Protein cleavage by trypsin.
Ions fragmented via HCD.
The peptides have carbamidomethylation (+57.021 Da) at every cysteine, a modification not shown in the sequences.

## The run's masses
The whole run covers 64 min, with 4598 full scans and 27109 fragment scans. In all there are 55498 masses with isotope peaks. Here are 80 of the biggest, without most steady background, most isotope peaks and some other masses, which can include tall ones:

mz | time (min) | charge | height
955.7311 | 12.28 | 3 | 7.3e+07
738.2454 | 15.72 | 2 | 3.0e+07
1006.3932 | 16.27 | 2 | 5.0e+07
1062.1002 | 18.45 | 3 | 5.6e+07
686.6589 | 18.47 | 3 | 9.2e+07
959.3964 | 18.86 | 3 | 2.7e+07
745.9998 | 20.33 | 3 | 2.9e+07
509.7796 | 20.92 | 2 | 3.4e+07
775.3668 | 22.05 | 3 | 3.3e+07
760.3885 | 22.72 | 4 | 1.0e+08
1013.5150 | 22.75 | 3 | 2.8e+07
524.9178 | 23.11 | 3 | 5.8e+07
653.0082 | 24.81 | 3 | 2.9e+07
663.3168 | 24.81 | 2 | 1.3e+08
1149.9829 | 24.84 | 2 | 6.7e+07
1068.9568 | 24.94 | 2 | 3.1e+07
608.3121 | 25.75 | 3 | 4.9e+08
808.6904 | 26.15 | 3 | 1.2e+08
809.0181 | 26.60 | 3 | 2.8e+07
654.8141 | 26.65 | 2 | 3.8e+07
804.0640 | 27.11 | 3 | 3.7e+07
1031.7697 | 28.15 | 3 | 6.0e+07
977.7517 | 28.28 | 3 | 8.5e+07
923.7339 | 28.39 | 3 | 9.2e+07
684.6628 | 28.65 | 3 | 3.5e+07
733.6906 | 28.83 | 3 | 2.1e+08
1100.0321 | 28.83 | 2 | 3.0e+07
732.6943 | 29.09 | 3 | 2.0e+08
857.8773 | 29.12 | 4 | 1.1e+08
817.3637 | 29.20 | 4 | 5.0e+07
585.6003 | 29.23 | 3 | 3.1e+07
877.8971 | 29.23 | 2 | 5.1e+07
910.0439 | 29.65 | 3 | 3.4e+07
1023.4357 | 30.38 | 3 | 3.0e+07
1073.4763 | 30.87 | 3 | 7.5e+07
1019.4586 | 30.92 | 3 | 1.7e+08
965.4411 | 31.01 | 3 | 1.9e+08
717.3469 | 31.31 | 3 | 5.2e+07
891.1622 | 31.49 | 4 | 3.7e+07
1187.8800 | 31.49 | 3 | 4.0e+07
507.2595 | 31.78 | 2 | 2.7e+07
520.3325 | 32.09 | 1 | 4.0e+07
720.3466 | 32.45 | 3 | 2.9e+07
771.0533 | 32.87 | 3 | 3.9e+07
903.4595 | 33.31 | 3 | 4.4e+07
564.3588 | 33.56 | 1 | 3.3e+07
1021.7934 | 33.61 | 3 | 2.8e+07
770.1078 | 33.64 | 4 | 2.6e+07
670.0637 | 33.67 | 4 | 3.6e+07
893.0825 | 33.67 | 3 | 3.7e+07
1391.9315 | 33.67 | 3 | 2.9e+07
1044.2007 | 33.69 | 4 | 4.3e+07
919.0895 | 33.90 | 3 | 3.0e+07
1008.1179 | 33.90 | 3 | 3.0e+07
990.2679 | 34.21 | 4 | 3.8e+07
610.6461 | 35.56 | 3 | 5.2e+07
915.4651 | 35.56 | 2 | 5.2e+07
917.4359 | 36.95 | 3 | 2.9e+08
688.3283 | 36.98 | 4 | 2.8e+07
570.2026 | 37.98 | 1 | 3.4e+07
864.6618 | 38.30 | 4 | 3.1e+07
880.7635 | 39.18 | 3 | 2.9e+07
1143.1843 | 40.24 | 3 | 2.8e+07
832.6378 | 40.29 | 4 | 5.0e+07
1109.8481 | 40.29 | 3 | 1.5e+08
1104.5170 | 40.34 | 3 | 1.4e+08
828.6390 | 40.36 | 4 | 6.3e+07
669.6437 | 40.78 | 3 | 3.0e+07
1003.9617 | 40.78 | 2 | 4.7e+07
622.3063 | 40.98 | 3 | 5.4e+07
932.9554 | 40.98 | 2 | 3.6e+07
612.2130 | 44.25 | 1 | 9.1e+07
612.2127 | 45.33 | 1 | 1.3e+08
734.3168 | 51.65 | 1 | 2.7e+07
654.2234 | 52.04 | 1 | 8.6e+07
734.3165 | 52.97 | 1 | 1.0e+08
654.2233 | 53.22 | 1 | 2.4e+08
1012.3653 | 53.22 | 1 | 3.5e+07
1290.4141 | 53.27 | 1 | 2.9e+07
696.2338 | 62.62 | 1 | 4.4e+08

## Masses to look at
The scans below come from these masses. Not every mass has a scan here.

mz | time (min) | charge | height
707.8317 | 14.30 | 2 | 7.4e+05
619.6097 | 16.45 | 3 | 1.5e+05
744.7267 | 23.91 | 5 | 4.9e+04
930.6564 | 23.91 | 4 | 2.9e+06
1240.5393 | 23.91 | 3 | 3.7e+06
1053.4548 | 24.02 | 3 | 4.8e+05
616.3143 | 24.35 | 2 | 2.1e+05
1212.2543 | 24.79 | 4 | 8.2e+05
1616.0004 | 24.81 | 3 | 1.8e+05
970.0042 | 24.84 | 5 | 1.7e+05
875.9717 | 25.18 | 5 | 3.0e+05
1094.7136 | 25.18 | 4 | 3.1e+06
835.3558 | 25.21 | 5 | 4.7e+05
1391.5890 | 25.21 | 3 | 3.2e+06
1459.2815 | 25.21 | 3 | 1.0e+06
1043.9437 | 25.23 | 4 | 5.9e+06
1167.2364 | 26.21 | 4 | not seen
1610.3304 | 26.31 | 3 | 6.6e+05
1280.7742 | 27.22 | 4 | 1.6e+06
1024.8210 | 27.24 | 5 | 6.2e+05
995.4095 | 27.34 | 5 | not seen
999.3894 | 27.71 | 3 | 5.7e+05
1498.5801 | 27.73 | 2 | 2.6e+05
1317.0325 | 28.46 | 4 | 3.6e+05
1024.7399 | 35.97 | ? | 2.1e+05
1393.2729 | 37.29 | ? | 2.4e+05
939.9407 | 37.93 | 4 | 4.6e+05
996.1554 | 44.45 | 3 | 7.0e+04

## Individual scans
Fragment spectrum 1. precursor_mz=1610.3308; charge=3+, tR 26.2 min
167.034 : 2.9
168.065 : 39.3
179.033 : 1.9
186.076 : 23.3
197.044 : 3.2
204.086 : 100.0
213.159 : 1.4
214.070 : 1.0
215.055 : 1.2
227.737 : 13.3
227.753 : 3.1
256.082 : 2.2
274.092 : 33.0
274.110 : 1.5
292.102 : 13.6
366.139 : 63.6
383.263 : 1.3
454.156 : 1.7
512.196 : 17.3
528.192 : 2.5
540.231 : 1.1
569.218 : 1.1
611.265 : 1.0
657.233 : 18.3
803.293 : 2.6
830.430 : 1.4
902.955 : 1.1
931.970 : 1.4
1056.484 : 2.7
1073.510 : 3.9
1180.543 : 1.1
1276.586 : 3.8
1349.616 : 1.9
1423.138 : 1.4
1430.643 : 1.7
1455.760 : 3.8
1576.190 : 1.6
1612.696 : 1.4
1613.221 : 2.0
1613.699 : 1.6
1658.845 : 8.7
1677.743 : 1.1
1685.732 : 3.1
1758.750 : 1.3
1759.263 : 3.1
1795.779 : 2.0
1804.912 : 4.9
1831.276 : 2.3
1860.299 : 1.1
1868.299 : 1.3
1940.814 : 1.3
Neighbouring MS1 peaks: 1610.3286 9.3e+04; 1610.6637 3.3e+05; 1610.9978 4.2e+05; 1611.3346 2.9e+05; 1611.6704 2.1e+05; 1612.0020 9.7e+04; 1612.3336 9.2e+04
Best match: no confident match

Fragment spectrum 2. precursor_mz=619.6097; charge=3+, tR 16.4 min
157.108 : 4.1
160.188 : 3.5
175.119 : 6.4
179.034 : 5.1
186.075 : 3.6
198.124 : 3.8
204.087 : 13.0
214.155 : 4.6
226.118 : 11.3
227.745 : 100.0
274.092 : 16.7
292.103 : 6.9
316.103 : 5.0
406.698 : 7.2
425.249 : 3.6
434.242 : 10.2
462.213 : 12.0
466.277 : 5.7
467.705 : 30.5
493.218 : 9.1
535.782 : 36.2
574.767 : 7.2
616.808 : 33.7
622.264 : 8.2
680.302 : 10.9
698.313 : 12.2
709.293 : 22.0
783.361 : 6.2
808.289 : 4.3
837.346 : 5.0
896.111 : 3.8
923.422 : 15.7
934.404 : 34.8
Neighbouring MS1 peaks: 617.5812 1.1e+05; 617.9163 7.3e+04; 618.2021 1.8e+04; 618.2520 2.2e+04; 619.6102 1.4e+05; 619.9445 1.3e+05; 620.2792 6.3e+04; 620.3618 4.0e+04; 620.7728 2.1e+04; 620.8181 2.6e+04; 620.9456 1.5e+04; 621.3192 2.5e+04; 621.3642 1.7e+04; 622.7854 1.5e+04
Best match: VESHASSPQPQSEGTCR
Certainty: 90%
What each peak is:
| m/z | ion |
|---|---|
| 934.404 | y8 |
| 467.705 | y8^2 |
| 709.293 | y6 |
| 923.422 | b9 |
| 698.313 | b7 |
| 462.213 | b9^2 |
| 680.302 | b7-18 |
| 493.218 | y4 |
| 622.264 | y5 |
| 574.767 | b11^2 |
| 175.119 | y1 |
| 837.346 | y7 |
| 157.108 | y1-18 |

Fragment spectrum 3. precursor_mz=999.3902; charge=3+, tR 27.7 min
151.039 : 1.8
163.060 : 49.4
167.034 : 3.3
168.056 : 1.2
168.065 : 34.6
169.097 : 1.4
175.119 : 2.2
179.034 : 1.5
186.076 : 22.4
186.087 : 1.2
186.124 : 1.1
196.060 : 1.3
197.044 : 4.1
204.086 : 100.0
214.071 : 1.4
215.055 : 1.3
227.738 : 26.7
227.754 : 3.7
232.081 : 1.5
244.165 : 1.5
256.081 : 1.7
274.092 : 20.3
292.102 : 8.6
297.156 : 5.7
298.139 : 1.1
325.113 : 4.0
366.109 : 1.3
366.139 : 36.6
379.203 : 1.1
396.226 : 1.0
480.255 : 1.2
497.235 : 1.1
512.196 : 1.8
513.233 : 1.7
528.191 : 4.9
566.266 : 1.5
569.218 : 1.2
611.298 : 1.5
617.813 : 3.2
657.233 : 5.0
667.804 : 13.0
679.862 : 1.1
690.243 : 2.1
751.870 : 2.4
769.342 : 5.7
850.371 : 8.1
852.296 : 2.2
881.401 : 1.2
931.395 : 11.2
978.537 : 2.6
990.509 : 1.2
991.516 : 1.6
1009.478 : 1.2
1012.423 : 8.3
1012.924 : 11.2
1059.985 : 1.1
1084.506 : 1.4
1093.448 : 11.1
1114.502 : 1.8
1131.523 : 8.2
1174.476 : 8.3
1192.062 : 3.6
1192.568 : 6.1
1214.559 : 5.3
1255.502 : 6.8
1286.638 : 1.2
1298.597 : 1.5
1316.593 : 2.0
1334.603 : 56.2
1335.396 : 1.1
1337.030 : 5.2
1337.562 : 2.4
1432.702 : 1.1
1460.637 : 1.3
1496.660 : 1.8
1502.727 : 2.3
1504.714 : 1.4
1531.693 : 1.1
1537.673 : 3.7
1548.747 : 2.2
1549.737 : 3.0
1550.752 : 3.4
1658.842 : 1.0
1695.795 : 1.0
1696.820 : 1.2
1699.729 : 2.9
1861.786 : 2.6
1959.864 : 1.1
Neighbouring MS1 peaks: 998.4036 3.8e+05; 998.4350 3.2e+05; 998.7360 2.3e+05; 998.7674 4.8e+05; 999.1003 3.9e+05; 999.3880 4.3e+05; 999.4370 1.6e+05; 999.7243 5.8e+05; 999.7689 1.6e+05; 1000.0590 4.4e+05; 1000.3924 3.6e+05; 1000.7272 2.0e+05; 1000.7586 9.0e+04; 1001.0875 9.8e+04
Best match: YSGVNMTGFR, glycosylated (about 1865 Da of glycan, composition uncertain)
Certainty: 90%
What each peak is:
| m/z | ion |
|---|---|
| 204.086 | oxonium HexNAc |
| 1334.603 | Y1 |
| 366.139 | oxonium HexHexNAc |
| 168.065 | oxonium HexNAc-2H2O |
| 186.076 | oxonium HexNAc-H2O |
| 667.804 | Y1^2 |
| 1012.924 | Y5^2 isotope |
| 931.395 | Y4^2 |
| 1012.423 | Y5^2 |
| 1131.523 | Y0 |
| 850.371 | Y3^2 |
| 769.342 | Y2^2 |
| 528.191 | oxonium Hex2HexNAc |
| 1537.673 | Y2 |
| 1699.729 | Y3 |
| 1861.786 | Y4 |
| 175.119 | y1 |
| 513.233 | Y2^3 |
| 611.298 | y5 |
| 566.266 | Y0^2 |
| 480.255 | y4 |
| 379.203 | y3 |

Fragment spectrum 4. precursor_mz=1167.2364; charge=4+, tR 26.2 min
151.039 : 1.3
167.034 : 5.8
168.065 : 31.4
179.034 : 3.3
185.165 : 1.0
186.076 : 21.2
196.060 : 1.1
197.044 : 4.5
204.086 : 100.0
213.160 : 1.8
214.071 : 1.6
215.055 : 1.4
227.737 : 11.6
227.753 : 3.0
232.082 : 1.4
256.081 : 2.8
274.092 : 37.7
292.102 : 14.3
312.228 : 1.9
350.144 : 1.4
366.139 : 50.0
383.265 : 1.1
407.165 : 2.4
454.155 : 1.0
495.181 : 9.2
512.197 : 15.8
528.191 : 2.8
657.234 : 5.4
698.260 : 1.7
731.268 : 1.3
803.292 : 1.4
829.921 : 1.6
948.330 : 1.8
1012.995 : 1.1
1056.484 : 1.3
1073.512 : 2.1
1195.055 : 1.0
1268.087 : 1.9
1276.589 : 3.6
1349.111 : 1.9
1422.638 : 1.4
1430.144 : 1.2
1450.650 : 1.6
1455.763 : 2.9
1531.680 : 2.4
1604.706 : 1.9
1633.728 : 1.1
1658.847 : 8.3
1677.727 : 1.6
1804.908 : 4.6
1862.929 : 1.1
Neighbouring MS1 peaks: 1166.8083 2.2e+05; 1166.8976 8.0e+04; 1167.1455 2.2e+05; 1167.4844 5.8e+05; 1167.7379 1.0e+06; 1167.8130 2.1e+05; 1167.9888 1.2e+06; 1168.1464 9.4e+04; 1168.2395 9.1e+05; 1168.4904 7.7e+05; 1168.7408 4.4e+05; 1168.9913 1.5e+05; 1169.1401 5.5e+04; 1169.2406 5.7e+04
Best match: VLVAPPSEEAN(HexNAc6Hex6Fuc1NeuAc3)TTK
Certainty: 90%
What each peak is:
| m/z | ion |
|---|---|
| 204.086 | oxonium HexNAc |
| 366.139 | oxonium HexHexNAc |
| 274.092 | oxonium NeuAc-H2O |
| 168.065 | oxonium HexNAc-2H2O |
| 186.076 | oxonium HexNAc-H2O |
| 512.197 | oxonium HexHexNAcFuc |
| 292.102 | oxonium NeuAc |
| 1658.847 | Y1 |
| 657.234 | oxonium HexHexNAcNeuAc |
| 1804.908 | Y1+Fuc |
| 1455.763 | Y0 |
| 528.191 | oxonium Hex2HexNAc |
| 1073.512 | y10 |
| 312.228 | b3 |
| 213.160 | b2 |
| 829.921 | Y1^2 |
| 1056.484 | y10-17 |
| 383.265 | b4 |
| 185.165 | a2 |

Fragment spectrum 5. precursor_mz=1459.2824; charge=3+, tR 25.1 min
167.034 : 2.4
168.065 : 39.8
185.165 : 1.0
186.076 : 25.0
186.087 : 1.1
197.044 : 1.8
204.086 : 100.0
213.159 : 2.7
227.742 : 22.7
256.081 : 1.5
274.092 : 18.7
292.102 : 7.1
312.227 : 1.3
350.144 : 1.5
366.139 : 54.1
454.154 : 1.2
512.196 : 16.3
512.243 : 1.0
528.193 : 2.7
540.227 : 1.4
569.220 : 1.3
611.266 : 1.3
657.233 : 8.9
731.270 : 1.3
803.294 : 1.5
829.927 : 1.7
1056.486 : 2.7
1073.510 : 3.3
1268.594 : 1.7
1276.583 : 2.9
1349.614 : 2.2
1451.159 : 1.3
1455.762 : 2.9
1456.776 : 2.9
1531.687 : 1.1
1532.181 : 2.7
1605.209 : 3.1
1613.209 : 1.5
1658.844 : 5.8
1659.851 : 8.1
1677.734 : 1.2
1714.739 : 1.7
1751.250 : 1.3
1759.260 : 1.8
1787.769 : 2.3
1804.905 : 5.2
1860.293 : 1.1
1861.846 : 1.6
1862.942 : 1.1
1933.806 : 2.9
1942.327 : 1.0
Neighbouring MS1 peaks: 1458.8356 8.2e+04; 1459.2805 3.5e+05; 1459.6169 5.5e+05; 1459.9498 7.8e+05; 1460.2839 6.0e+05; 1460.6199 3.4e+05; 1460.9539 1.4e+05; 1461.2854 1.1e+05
Best match: VLVAPPSEEAN(HexNAc6Hex6Fuc1NeuAc2)TTK with an M+1 precursor
Certainty: 90%
What each peak is:
| m/z | ion |
|---|---|
| 204.086 | oxonium HexNAc |
| 366.139 | oxonium HexHexNAc |
| 168.065 | oxonium HexNAc-2H2O |
| 186.076 | oxonium HexNAc-H2O |
| 274.092 | oxonium NeuAc-H2O |
| 512.196 | oxonium HexHexNAcFuc |
| 657.233 | oxonium HexHexNAcNeuAc |
| 1659.851 | Y1 isotope |
| 292.102 | oxonium NeuAc |
| 1658.844 | Y1 |
| 1804.905 | Y1+Fuc |
| 1073.510 | y10 |
| 1456.776 | Y0 isotope |
| 1455.762 | Y0 |
| 1056.486 | y10-17 |
| 213.159 | b2 |
| 528.193 | oxonium Hex2HexNAc |
| 829.927 | Y1^2 |
| 540.227 | internal PPSEE |
| 312.227 | b3 |
| 611.266 | internal PPSEEA |
| 186.087 | internal AN |
| 185.165 | a2 |

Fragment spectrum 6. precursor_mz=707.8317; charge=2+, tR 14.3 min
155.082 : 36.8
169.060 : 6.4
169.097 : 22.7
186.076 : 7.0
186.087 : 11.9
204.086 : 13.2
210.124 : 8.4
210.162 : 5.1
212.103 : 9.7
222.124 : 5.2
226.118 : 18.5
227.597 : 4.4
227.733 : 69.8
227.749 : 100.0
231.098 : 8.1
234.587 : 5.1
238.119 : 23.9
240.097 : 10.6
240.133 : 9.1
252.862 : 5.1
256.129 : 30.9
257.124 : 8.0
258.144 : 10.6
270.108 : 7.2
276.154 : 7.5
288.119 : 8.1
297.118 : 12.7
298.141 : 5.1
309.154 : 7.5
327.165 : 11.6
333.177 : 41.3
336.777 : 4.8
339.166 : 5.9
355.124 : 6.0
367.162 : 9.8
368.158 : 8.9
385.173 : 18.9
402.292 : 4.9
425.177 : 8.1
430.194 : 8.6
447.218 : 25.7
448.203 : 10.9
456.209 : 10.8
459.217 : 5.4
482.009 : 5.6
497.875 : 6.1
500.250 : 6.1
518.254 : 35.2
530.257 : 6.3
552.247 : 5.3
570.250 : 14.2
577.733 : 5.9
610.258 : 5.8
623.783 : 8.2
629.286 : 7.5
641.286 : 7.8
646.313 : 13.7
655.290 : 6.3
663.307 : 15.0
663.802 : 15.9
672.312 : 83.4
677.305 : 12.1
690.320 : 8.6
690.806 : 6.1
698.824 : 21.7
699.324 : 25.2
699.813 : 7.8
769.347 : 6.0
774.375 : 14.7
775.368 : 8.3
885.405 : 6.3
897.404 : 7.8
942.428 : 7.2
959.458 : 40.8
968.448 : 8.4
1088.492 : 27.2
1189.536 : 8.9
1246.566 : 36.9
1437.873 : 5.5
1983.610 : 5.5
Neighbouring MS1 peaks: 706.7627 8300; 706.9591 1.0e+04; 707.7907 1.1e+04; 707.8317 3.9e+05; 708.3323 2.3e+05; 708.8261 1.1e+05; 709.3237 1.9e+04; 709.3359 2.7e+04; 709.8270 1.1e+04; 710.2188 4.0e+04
Best match: APGTEGQQQANGEK
Certainty: 99%
What each peak is:
| m/z | ion |
|---|---|
| 672.312 | y13^2 |
| 333.177 | y3 |
| 959.458 | y9 |
| 1246.566 | y12 |
| 155.082 | internal PG |
| 518.254 | y5 |
| 256.129 | internal PGT |
| 1088.492 | y10 |
| 447.218 | y4 |
| 699.324 | prec-17^2 |
| 238.119 | internal PGT-18 |
| 169.097 | b2 |
| 698.824 | prec-18^2 |
| 385.173 | internal PGTE |
| 226.118 | b3 |
| 663.802 | y13-17^2 |
| 663.307 | y13-18^2 |
| 774.375 | y7 |
| 570.250 | internal PGTEGQ |
| 646.313 | y6 |
| 186.087 | internal GQ |
| 327.165 | b4 |
| 456.209 | b5 |
| 258.144 | y2-18 |
| 1189.536 | y11 |
| 430.194 | y4-17 |
| 968.448 | b10 |
| 623.783 | y12^2 |
| 288.119 | internal GTE |
| 231.098 | internal TE |
| 257.124 | internal QQ |
| 897.404 | b9 |
| 641.286 | b7 |
| 629.286 | y6-17 |
| 276.154 | y2 |
| 309.154 | b4-18 |
| 942.428 | y9-17 |
| 270.108 | internal GTE-18 |
| 885.405 | y8-17 |
| 500.250 | y5-18 |
| 769.347 | b8 |

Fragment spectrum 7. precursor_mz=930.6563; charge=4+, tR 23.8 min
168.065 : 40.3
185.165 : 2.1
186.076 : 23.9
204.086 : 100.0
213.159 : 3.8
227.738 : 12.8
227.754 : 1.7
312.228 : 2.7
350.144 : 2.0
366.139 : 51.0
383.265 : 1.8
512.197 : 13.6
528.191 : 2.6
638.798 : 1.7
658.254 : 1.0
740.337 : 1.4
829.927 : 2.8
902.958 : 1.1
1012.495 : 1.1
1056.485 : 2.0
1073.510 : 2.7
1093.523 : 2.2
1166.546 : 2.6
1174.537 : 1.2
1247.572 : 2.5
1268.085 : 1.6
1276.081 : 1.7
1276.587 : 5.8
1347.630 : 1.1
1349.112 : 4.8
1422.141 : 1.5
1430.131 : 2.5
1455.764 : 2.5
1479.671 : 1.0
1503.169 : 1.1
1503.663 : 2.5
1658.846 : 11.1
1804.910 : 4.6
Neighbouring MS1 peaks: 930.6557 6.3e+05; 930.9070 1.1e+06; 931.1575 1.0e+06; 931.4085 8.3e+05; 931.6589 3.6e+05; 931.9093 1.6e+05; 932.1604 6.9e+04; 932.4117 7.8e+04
Best match: VLVAPPSEEANTTK with an N-glycan of about 2264 Da, composition not settled
Certainty: 90%
What each peak is:
| m/z | ion |
|---|---|
| 204.086 | oxonium HexNAc |
| 366.139 | oxonium HexHexNAc |
| 168.065 | oxonium HexNAc-2H2O |
| 186.076 | oxonium HexNAc-H2O |
| 512.197 | oxonium HexHexNAcFuc |
| 1658.846 | Y1 |
| 1804.910 | Y1+Fuc |
| 213.159 | b2 |
| 829.927 | Y1^2 |
| 1073.510 | y10 |
| 312.228 | b3 |
| 528.191 | oxonium Hex2HexNAc |
| 1455.764 | Y0 |
| 1093.523 | Y4^2 |
| 185.165 | a2 |
| 1056.485 | y10-17 |
| 383.265 | b4 |
| 1174.537 | Y5^2 |
| 902.958 | Y1+Fuc^2 |
| 1012.495 | Y3^2 |

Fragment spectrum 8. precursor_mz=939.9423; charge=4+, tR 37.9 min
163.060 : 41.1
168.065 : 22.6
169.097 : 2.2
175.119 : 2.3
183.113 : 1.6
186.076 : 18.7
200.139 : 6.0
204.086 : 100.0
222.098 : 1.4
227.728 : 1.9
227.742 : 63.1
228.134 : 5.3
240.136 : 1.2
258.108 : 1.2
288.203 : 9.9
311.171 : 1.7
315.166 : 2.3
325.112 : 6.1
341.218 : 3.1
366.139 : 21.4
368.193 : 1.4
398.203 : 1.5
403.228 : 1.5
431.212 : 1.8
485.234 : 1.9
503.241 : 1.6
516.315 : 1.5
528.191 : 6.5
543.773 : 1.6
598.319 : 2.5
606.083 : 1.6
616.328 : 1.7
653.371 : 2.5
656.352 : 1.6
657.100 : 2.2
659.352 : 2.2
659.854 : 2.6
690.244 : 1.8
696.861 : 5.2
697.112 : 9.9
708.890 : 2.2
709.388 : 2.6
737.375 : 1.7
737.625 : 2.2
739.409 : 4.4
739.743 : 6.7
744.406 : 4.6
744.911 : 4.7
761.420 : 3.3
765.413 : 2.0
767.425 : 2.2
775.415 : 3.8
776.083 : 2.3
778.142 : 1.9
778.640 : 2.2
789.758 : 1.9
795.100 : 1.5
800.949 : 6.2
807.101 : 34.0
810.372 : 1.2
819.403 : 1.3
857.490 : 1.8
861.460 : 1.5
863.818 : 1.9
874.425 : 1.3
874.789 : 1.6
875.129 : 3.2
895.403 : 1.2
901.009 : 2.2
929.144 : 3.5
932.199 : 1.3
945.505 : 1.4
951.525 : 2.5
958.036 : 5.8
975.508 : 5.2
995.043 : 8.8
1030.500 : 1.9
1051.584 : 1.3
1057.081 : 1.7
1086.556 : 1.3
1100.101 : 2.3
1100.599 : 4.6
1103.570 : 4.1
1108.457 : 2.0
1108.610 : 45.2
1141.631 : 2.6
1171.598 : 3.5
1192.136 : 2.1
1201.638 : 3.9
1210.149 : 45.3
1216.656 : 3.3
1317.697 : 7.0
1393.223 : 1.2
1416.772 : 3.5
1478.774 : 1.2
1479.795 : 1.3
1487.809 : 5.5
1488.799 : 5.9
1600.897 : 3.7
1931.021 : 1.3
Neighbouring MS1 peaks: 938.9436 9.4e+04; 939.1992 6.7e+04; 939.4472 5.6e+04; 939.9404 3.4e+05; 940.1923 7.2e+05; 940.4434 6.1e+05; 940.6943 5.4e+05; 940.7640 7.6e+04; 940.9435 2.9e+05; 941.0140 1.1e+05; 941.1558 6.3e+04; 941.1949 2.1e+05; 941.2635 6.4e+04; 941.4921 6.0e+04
Best match: N(HexNAc2Hex7)LSTSIIAVTIQGGAHHLDLR
Certainty: 90%
What each peak is:
| m/z | ion |
|---|---|
| 204.086 | oxonium HexNAc |
| 1210.149 | Y1^2 |
| 1108.610 | Y0^2 |
| 807.101 | Y1^3 |
| 168.065 | oxonium HexNAc-2H2O |
| 366.139 | oxonium HexHexNAc |
| 186.076 | oxonium HexNAc-H2O |
| 288.203 | y2 |
| 697.112 | Y3^4 isotope |
| 995.043 | y19^2 |
| 1317.697 | y12 |
| 739.743 | Y0^3 isotope |
| 528.191 | oxonium Hex2HexNAc |
| 800.949 | y15^2 |
| 200.139 | a2 |
| 1488.799 | y14 isotope |
| 1487.809 | y14 |
| 228.134 | b2 |
| 975.508 | y9 |
| 696.861 | Y3^4 |
| 744.911 | y14^2 isotope |
| 744.406 | y14^2 |
| 739.409 | Y0^3 |
| 1103.570 | y10 |
| 1600.897 | y15 |
| 1416.772 | y13 |
| 1216.656 | y11 |
| 875.129 | Y2^3 isotope |
| 659.854 | y12^2 isotope |
| 709.388 | y13^2 isotope |
| 598.319 | b6-18 |
| 653.371 | y5 |
| 951.525 | y18^2 |
| 315.166 | b3 |
| 175.119 | y1 |
| 708.890 | y13^2 |
| 737.625 | Y4^4 isotope |
| 901.009 | y17^2 |
| 659.352 | y12^2 |
| 485.234 | b5-18 |
| 857.490 | y16^2 |
| 616.328 | b6 |
| 737.375 | Y4^4 |
| 503.241 | b5 |
| 543.773 | y10-17^2 |
| 874.789 | Y2^3 |
| 656.352 | Y2^4 |
| 398.203 | b4-18 |
| 516.315 | y4 |
| 403.228 | y3 |
| 861.460 | y7 |
| 1086.556 | y10-17 |
| 1051.584 | y20^2 |

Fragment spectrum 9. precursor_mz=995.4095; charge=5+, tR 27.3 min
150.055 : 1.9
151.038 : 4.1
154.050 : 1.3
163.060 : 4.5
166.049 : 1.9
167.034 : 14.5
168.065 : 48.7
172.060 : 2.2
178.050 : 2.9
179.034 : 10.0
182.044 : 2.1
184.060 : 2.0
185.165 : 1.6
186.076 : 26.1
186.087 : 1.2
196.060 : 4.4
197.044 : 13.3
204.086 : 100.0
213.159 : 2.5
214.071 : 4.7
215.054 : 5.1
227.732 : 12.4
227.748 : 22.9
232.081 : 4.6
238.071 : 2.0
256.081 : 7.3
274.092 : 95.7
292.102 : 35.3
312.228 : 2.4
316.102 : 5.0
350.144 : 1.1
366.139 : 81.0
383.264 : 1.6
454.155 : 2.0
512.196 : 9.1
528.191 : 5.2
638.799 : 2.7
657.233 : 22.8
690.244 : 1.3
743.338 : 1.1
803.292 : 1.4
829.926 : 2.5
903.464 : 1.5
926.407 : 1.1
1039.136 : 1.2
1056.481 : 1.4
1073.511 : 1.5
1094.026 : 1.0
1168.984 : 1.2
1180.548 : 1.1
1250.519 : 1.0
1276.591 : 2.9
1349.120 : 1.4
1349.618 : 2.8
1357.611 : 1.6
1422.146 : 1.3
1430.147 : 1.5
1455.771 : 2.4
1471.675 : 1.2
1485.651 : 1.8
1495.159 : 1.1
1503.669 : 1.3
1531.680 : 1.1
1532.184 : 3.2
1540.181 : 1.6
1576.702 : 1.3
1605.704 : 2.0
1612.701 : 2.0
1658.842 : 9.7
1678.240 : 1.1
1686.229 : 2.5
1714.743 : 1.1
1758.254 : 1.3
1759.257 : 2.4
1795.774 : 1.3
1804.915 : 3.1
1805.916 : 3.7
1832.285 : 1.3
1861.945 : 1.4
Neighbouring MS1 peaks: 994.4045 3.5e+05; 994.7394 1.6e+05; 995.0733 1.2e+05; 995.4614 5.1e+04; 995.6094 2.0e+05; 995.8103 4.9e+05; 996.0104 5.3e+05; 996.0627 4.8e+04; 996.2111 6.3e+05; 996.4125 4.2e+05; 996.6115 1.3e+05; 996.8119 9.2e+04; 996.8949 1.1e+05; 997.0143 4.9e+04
Best match: VLVAPPSEEANTTK plus an N-glycan near 3517 Da; its composition is open
Certainty: 90%
What each peak is:
| m/z | ion |
|---|---|
| 204.086 | oxonium HexNAc |
| 274.092 | oxonium NeuAc-H2O |
| 366.139 | oxonium HexHexNAc |
| 168.065 | oxonium HexNAc-2H2O |
| 292.102 | oxonium NeuAc |
| 186.076 | oxonium HexNAc-H2O |
| 657.233 | oxonium HexHexNAcNeuAc |
| 1658.842 | Y1 |
| 528.191 | oxonium Hex2HexNAc |
| 213.159 | b2 |
| 829.926 | Y1^2 |
| 1455.771 | Y0 |
| 312.228 | b3 |
| 185.165 | a2 |
| 383.264 | b4 |
| 1073.511 | y10 |
| 1861.945 | Y2 |
| 1056.481 | y10-17 |
| 186.087 | internal AN |

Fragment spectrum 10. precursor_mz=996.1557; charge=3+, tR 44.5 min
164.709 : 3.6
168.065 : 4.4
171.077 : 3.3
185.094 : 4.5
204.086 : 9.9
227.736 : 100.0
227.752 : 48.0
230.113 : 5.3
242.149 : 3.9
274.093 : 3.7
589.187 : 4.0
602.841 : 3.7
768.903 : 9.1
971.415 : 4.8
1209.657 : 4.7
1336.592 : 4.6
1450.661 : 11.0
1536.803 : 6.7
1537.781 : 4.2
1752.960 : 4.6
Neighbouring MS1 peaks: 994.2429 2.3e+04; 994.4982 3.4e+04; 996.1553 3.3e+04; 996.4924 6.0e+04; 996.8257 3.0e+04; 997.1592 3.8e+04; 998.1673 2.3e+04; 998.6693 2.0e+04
Best match: LQGLLQDLGEAAAQQPPPTSPGWDTGQNP
Certainty: 60%
What each peak is:
| m/z | ion |
|---|---|
| 1450.661 | y14 |
| 1536.803 | b15 |
| 230.113 | y2 |
| 971.415 | y9 |
| 1209.657 | b12 |
| 1336.592 | y13-17 |
| 242.149 | b2 |

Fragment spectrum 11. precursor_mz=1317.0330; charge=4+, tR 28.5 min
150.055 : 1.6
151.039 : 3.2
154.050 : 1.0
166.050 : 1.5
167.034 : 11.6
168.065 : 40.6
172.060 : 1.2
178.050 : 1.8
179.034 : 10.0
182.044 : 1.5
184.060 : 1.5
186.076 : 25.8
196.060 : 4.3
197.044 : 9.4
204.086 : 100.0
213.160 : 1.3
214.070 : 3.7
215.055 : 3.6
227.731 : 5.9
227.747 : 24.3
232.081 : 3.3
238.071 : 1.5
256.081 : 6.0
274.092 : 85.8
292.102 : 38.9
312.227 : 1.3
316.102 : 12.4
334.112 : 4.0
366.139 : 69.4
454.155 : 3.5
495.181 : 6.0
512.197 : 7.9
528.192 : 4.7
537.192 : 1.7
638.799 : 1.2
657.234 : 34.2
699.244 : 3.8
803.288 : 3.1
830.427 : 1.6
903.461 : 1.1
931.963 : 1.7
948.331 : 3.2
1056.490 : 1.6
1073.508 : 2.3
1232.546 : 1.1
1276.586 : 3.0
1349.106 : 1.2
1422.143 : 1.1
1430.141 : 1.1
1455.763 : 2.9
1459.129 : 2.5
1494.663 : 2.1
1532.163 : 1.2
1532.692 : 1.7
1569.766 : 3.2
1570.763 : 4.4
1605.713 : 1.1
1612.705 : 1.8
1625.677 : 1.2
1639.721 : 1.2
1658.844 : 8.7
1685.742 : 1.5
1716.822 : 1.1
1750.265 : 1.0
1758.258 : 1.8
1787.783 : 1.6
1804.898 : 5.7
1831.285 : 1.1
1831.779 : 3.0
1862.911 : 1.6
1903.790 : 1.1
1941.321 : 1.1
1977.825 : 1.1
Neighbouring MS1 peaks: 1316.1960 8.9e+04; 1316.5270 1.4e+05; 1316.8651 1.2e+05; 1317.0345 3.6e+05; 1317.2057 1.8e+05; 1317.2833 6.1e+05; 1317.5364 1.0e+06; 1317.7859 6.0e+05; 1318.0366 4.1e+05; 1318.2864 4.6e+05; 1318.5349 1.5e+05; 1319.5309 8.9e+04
Best match: VLVAPPSEEANTTK with an N-glycan of about 3809 Da, composition not settled
Certainty: 90%
What each peak is:
| m/z | ion |
|---|---|
| 204.086 | oxonium HexNAc |
| 274.092 | oxonium NeuAc-H2O |
| 366.139 | oxonium HexHexNAc |
| 168.065 | oxonium HexNAc-2H2O |
| 292.102 | oxonium NeuAc |
| 657.234 | oxonium HexHexNAcNeuAc |
| 186.076 | oxonium HexNAc-H2O |
| 1658.844 | Y1 |
| 512.197 | oxonium HexHexNAcFuc |
| 1804.898 | Y1+Fuc |
| 528.192 | oxonium Hex2HexNAc |
| 1455.763 | Y0 |
| 1073.508 | y10 |
| 1056.490 | y10-17 |
| 213.160 | b2 |
| 312.227 | b3 |

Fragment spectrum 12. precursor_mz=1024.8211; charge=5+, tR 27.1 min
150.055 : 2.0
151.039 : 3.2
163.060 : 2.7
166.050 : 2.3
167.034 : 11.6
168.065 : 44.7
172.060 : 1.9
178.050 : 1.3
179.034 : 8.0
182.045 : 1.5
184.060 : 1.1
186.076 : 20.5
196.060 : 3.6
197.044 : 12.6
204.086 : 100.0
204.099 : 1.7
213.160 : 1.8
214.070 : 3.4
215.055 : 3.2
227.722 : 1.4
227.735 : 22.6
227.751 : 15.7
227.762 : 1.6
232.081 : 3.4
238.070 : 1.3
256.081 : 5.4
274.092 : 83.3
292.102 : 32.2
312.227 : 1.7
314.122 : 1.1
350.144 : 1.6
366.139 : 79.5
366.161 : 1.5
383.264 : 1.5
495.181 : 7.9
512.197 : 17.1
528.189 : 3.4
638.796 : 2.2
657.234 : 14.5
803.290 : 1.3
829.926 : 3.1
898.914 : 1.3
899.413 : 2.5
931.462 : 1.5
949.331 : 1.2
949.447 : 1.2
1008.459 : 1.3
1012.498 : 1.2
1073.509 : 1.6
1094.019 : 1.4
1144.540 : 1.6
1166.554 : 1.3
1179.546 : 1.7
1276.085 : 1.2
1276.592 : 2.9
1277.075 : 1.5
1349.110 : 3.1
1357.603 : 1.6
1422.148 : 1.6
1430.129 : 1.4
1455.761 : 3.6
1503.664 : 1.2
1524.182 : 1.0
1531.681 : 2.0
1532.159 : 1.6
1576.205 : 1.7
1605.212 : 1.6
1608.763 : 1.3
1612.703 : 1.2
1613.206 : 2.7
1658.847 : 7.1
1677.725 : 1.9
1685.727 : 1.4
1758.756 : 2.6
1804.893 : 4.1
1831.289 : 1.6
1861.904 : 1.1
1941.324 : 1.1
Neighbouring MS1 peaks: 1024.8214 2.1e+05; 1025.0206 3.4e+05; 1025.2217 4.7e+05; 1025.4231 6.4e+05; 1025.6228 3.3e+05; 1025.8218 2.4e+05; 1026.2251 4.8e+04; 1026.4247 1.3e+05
Best match: VLVAPPSEEAN(HexNAc6Hex7Fuc1NeuAc4)TTK with an M+1 precursor
Certainty: 90%
What each peak is:
| m/z | ion |
|---|---|
| 204.086 | oxonium HexNAc |
| 274.092 | oxonium NeuAc-H2O |
| 366.139 | oxonium HexHexNAc |
| 168.065 | oxonium HexNAc-2H2O |
| 292.102 | oxonium NeuAc |
| 186.076 | oxonium HexNAc-H2O |
| 512.197 | oxonium HexHexNAcFuc |
| 657.234 | oxonium HexHexNAcNeuAc |
| 1658.847 | Y1 |
| 1804.893 | Y1+Fuc |
| 1455.761 | Y0 |
| 528.189 | oxonium Hex2HexNAc |
| 829.926 | Y1^2 |
| 213.160 | b2 |
| 312.227 | b3 |
| 1073.509 | y10 |
| 1144.540 | y11 |
| 383.264 | b4 |
| 931.462 | Y2^2 |
| 1012.498 | Y3^2 |

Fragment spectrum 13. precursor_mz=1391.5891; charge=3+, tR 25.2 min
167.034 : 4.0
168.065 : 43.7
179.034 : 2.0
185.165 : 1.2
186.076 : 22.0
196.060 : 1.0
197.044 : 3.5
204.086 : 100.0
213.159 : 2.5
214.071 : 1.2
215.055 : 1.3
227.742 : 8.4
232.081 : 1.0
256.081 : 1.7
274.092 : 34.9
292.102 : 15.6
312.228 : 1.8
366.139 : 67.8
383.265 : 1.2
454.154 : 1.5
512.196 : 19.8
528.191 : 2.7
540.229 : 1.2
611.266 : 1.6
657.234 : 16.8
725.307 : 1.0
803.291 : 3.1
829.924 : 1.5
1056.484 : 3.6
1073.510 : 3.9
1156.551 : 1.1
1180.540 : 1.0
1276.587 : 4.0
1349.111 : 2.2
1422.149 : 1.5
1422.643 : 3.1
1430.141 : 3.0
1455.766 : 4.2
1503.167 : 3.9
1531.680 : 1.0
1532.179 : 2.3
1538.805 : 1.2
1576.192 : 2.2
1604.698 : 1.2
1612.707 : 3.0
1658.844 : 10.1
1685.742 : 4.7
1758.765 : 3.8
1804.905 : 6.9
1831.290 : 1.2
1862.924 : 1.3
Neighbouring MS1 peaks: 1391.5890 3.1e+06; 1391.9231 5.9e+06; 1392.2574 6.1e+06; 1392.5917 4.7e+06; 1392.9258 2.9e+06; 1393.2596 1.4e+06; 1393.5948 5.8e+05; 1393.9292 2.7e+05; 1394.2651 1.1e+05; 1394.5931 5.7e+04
Best match: VLVAPPSEEAN(HexNAc5Hex6Fuc1NeuAc2)TTK with an M+1 precursor
Certainty: 90%
What each peak is:
| m/z | ion |
|---|---|
| 204.086 | oxonium HexNAc |
| 366.139 | oxonium HexHexNAc |
| 168.065 | oxonium HexNAc-2H2O |
| 274.092 | oxonium NeuAc-H2O |
| 186.076 | oxonium HexNAc-H2O |
| 512.196 | oxonium HexHexNAcFuc |
| 657.234 | oxonium HexHexNAcNeuAc |
| 292.102 | oxonium NeuAc |
| 1658.844 | Y1 |
| 1804.905 | Y1+Fuc |
| 1455.766 | Y0 |
| 1073.510 | y10 |
| 1056.484 | y10-17 |
| 528.191 | oxonium Hex2HexNAc |
| 213.159 | b2 |
| 312.228 | b3 |
| 611.266 | internal PPSEEA |
| 829.924 | Y1^2 |
| 540.229 | internal PPSEE |
| 185.165 | a2 |
| 383.265 | b4 |

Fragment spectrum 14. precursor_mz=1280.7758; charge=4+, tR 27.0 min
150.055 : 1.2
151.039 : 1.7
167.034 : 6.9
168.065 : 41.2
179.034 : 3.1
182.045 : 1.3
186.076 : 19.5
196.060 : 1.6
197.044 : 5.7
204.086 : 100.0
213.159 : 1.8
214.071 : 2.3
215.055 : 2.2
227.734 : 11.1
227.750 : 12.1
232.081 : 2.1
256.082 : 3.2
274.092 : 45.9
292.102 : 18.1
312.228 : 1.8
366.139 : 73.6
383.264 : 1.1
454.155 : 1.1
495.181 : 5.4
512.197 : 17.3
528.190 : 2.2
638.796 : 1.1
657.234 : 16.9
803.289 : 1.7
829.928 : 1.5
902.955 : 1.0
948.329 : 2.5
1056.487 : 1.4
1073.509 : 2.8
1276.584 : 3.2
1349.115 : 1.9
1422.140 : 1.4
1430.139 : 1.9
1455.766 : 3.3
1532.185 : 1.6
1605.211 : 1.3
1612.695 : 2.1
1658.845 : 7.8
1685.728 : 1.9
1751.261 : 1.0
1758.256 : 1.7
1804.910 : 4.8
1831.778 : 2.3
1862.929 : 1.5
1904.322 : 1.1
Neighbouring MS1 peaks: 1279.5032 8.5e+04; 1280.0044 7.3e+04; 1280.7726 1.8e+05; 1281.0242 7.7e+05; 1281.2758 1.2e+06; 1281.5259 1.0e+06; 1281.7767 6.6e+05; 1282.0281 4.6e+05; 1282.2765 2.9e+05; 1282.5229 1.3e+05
Best match: VLVAPPSEEAN(HexNAc6Hex7Fuc1NeuAc4)TTK with an M+1 precursor
Certainty: 90%
What each peak is:
| m/z | ion |
|---|---|
| 204.086 | oxonium HexNAc |
| 366.139 | oxonium HexHexNAc |
| 274.092 | oxonium NeuAc-H2O |
| 168.065 | oxonium HexNAc-2H2O |
| 186.076 | oxonium HexNAc-H2O |
| 292.102 | oxonium NeuAc |
| 512.197 | oxonium HexHexNAcFuc |
| 657.234 | oxonium HexHexNAcNeuAc |
| 1658.845 | Y1 |
| 1804.910 | Y1+Fuc |
| 1455.766 | Y0 |
| 1073.509 | y10 |
| 528.190 | oxonium Hex2HexNAc |
| 213.159 | b2 |
| 312.228 | b3 |
| 829.928 | Y1^2 |
| 1056.487 | y10-17 |
| 383.264 | b4 |
| 902.955 | Y1+Fuc^2 |

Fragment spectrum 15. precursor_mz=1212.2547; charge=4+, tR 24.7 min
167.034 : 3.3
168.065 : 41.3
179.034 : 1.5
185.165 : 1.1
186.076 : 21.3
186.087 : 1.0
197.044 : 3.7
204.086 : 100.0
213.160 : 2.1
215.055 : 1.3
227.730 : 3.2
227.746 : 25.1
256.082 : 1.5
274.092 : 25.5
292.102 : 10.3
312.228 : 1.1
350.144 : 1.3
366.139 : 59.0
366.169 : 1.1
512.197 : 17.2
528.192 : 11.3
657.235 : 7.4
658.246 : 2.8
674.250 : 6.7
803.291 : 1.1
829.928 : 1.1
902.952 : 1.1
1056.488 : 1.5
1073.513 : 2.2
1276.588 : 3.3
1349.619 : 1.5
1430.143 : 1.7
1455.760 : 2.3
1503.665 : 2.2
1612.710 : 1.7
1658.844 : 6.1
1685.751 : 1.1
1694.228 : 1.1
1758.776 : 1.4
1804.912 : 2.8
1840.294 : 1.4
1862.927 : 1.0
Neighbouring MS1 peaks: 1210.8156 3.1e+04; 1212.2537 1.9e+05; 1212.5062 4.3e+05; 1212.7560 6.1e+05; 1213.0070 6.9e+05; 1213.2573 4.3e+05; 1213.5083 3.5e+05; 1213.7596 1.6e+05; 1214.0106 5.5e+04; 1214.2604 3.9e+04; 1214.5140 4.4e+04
Best match: VLVAPPSEEANTTK, glycosylated (about 3389 Da of glycan, composition uncertain), taking the precursor as the M+1 isotope peak
Certainty: 90%
What each peak is:
| m/z | ion |
|---|---|
| 204.086 | oxonium HexNAc |
| 366.139 | oxonium HexHexNAc |
| 168.065 | oxonium HexNAc-2H2O |
| 274.092 | oxonium NeuAc-H2O |
| 186.076 | oxonium HexNAc-H2O |
| 512.197 | oxonium HexHexNAcFuc |
| 528.192 | oxonium Hex2HexNAc |
| 292.102 | oxonium NeuAc |
| 657.235 | oxonium HexHexNAcNeuAc |
| 1658.844 | Y1 |
| 1804.912 | Y1+Fuc |
| 1455.760 | Y0 |
| 1073.513 | y10 |
| 213.160 | b2 |
| 1056.488 | y10-17 |
| 312.228 | b3 |
| 902.952 | Y1+Fuc^2 |
| 829.928 | Y1^2 |
| 185.165 | a2 |
| 186.087 | internal AN |

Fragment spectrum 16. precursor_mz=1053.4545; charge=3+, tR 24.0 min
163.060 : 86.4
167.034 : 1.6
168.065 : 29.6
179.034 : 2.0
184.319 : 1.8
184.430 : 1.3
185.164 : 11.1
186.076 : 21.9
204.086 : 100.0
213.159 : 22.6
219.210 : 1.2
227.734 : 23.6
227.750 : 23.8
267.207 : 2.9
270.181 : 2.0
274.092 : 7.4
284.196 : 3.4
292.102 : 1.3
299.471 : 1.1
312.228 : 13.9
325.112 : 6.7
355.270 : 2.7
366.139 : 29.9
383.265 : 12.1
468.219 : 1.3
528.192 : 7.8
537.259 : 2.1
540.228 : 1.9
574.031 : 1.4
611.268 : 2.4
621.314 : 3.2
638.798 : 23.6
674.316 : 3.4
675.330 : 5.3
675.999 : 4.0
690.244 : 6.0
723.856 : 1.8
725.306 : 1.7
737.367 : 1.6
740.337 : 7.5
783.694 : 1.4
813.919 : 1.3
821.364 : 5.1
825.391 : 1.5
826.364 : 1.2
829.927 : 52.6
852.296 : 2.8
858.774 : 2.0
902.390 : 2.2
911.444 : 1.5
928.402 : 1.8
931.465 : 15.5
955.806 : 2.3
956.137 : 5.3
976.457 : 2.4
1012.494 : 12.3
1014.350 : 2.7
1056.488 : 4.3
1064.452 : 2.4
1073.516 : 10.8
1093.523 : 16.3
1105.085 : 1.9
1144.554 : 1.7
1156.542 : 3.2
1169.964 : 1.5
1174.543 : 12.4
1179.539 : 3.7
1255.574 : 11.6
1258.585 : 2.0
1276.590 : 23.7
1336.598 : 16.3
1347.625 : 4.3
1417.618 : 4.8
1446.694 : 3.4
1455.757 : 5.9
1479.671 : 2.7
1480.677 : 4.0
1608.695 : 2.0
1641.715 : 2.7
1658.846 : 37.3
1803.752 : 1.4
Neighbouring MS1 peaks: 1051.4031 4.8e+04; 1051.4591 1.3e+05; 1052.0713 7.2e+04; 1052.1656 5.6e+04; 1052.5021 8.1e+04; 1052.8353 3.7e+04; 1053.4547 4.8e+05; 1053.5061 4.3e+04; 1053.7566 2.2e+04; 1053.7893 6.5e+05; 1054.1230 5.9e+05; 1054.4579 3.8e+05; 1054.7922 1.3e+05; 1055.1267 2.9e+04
Best match: VLVAPPSEEANTTK with an N-glycan of about 1703 Da, composition not settled
Certainty: 90%
What each peak is:
| m/z | ion |
|---|---|
| 204.086 | oxonium HexNAc |
| 829.927 | Y1^2 |
| 1658.846 | Y1 |
| 366.139 | oxonium HexHexNAc |
| 168.065 | oxonium HexNAc-2H2O |
| 213.159 | b2 |
| 186.076 | oxonium HexNAc-H2O |
| 1093.523 | Y4^2 |
| 931.465 | Y2^2 |
| 312.228 | b3 |
| 1174.543 | Y5^2 |
| 1012.494 | Y3^2 |
| 383.265 | b4 |
| 185.164 | a2 |
| 1073.516 | y10 |
| 528.192 | oxonium Hex2HexNAc |
| 1455.757 | Y0 |
| 675.330 | Y3^3 |
| 1056.488 | y10-17 |
| 284.196 | internal LVA |
| 621.314 | Y2^3 |
| 355.270 | a4 |
| 611.268 | internal PPSEEA |
| 976.457 | y9 |
| 537.259 | y10^2 |
| 540.228 | internal PPSEE |
| 1144.554 | y11 |

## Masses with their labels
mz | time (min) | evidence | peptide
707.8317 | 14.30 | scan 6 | APGTEGQQQANGEK
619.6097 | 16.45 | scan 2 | VESHASSPQPQSEGTCR
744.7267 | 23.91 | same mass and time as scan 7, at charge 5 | VLVAPPSEEANTTK carrying about 2264 Da of N-glycan of unsettled composition
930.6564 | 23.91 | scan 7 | VLVAPPSEEANTTK with an N-glycan of about 2264 Da, composition not settled
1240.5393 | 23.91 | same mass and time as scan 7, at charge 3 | VLVAPPSEEANTTK plus an N-glycan near 2264 Da; its composition is open
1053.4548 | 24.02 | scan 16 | VLVAPPSEEANTTK with an N-glycan of about 1703 Da, composition not settled
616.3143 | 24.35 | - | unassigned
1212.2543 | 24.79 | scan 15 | VLVAPPSEEANTTK carrying about 3389 Da of N-glycan of unsettled composition, taking the precursor as the M+1 isotope peak
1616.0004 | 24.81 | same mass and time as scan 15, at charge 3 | VLVAPPSEEANTTK carrying about 3389 Da of N-glycan of unsettled composition, taking the precursor as the M+1 isotope peak
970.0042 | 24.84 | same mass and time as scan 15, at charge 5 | VLVAPPSEEANTTK plus an N-glycan near 3389 Da; its composition is open, taking the precursor as the M+1 isotope peak
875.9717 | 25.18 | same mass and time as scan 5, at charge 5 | VLVAPPSEEAN(HexNAc6Hex6Fuc1NeuAc2)TTK with an M+1 precursor
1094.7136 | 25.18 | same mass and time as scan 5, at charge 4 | VLVAPPSEEAN(HexNAc6Hex6Fuc1NeuAc2)TTK with an M+1 precursor
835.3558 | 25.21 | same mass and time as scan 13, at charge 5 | VLVAPPSEEAN(HexNAc5Hex6Fuc1NeuAc2)TTK with an M+1 precursor
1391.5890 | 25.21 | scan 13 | VLVAPPSEEAN(HexNAc5Hex6Fuc1NeuAc2)TTK with an M+1 precursor
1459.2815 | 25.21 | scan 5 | VLVAPPSEEAN(HexNAc6Hex6Fuc1NeuAc2)TTK with an M+1 precursor
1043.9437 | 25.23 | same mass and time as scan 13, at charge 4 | VLVAPPSEEAN(HexNAc5Hex6Fuc1NeuAc2)TTK with an M+1 precursor
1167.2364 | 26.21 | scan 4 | VLVAPPSEEAN(HexNAc6Hex6Fuc1NeuAc3)TTK
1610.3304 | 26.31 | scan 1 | unassigned
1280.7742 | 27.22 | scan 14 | VLVAPPSEEAN(HexNAc6Hex7Fuc1NeuAc4)TTK with an M+1 precursor
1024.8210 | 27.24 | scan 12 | VLVAPPSEEAN(HexNAc6Hex7Fuc1NeuAc4)TTK with an M+1 precursor
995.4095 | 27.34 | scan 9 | VLVAPPSEEANTTK carrying about 3517 Da of N-glycan of unsettled composition
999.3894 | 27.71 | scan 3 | YSGVNMTGFR plus an N-glycan near 1865 Da; its composition is open
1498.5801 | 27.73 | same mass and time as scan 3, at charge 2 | YSGVNMTGFR, glycosylated (about 1865 Da of glycan, composition uncertain)
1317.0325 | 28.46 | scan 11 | VLVAPPSEEANTTK plus an N-glycan near 3809 Da; its composition is open
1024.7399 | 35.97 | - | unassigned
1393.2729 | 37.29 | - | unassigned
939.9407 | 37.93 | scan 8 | N(HexNAc2Hex7)LSTSIIAVTIQGGAHHLDLR
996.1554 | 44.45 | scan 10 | LQGLLQDLGEAAAQQPPPTSPGWDTGQNP (uncertain)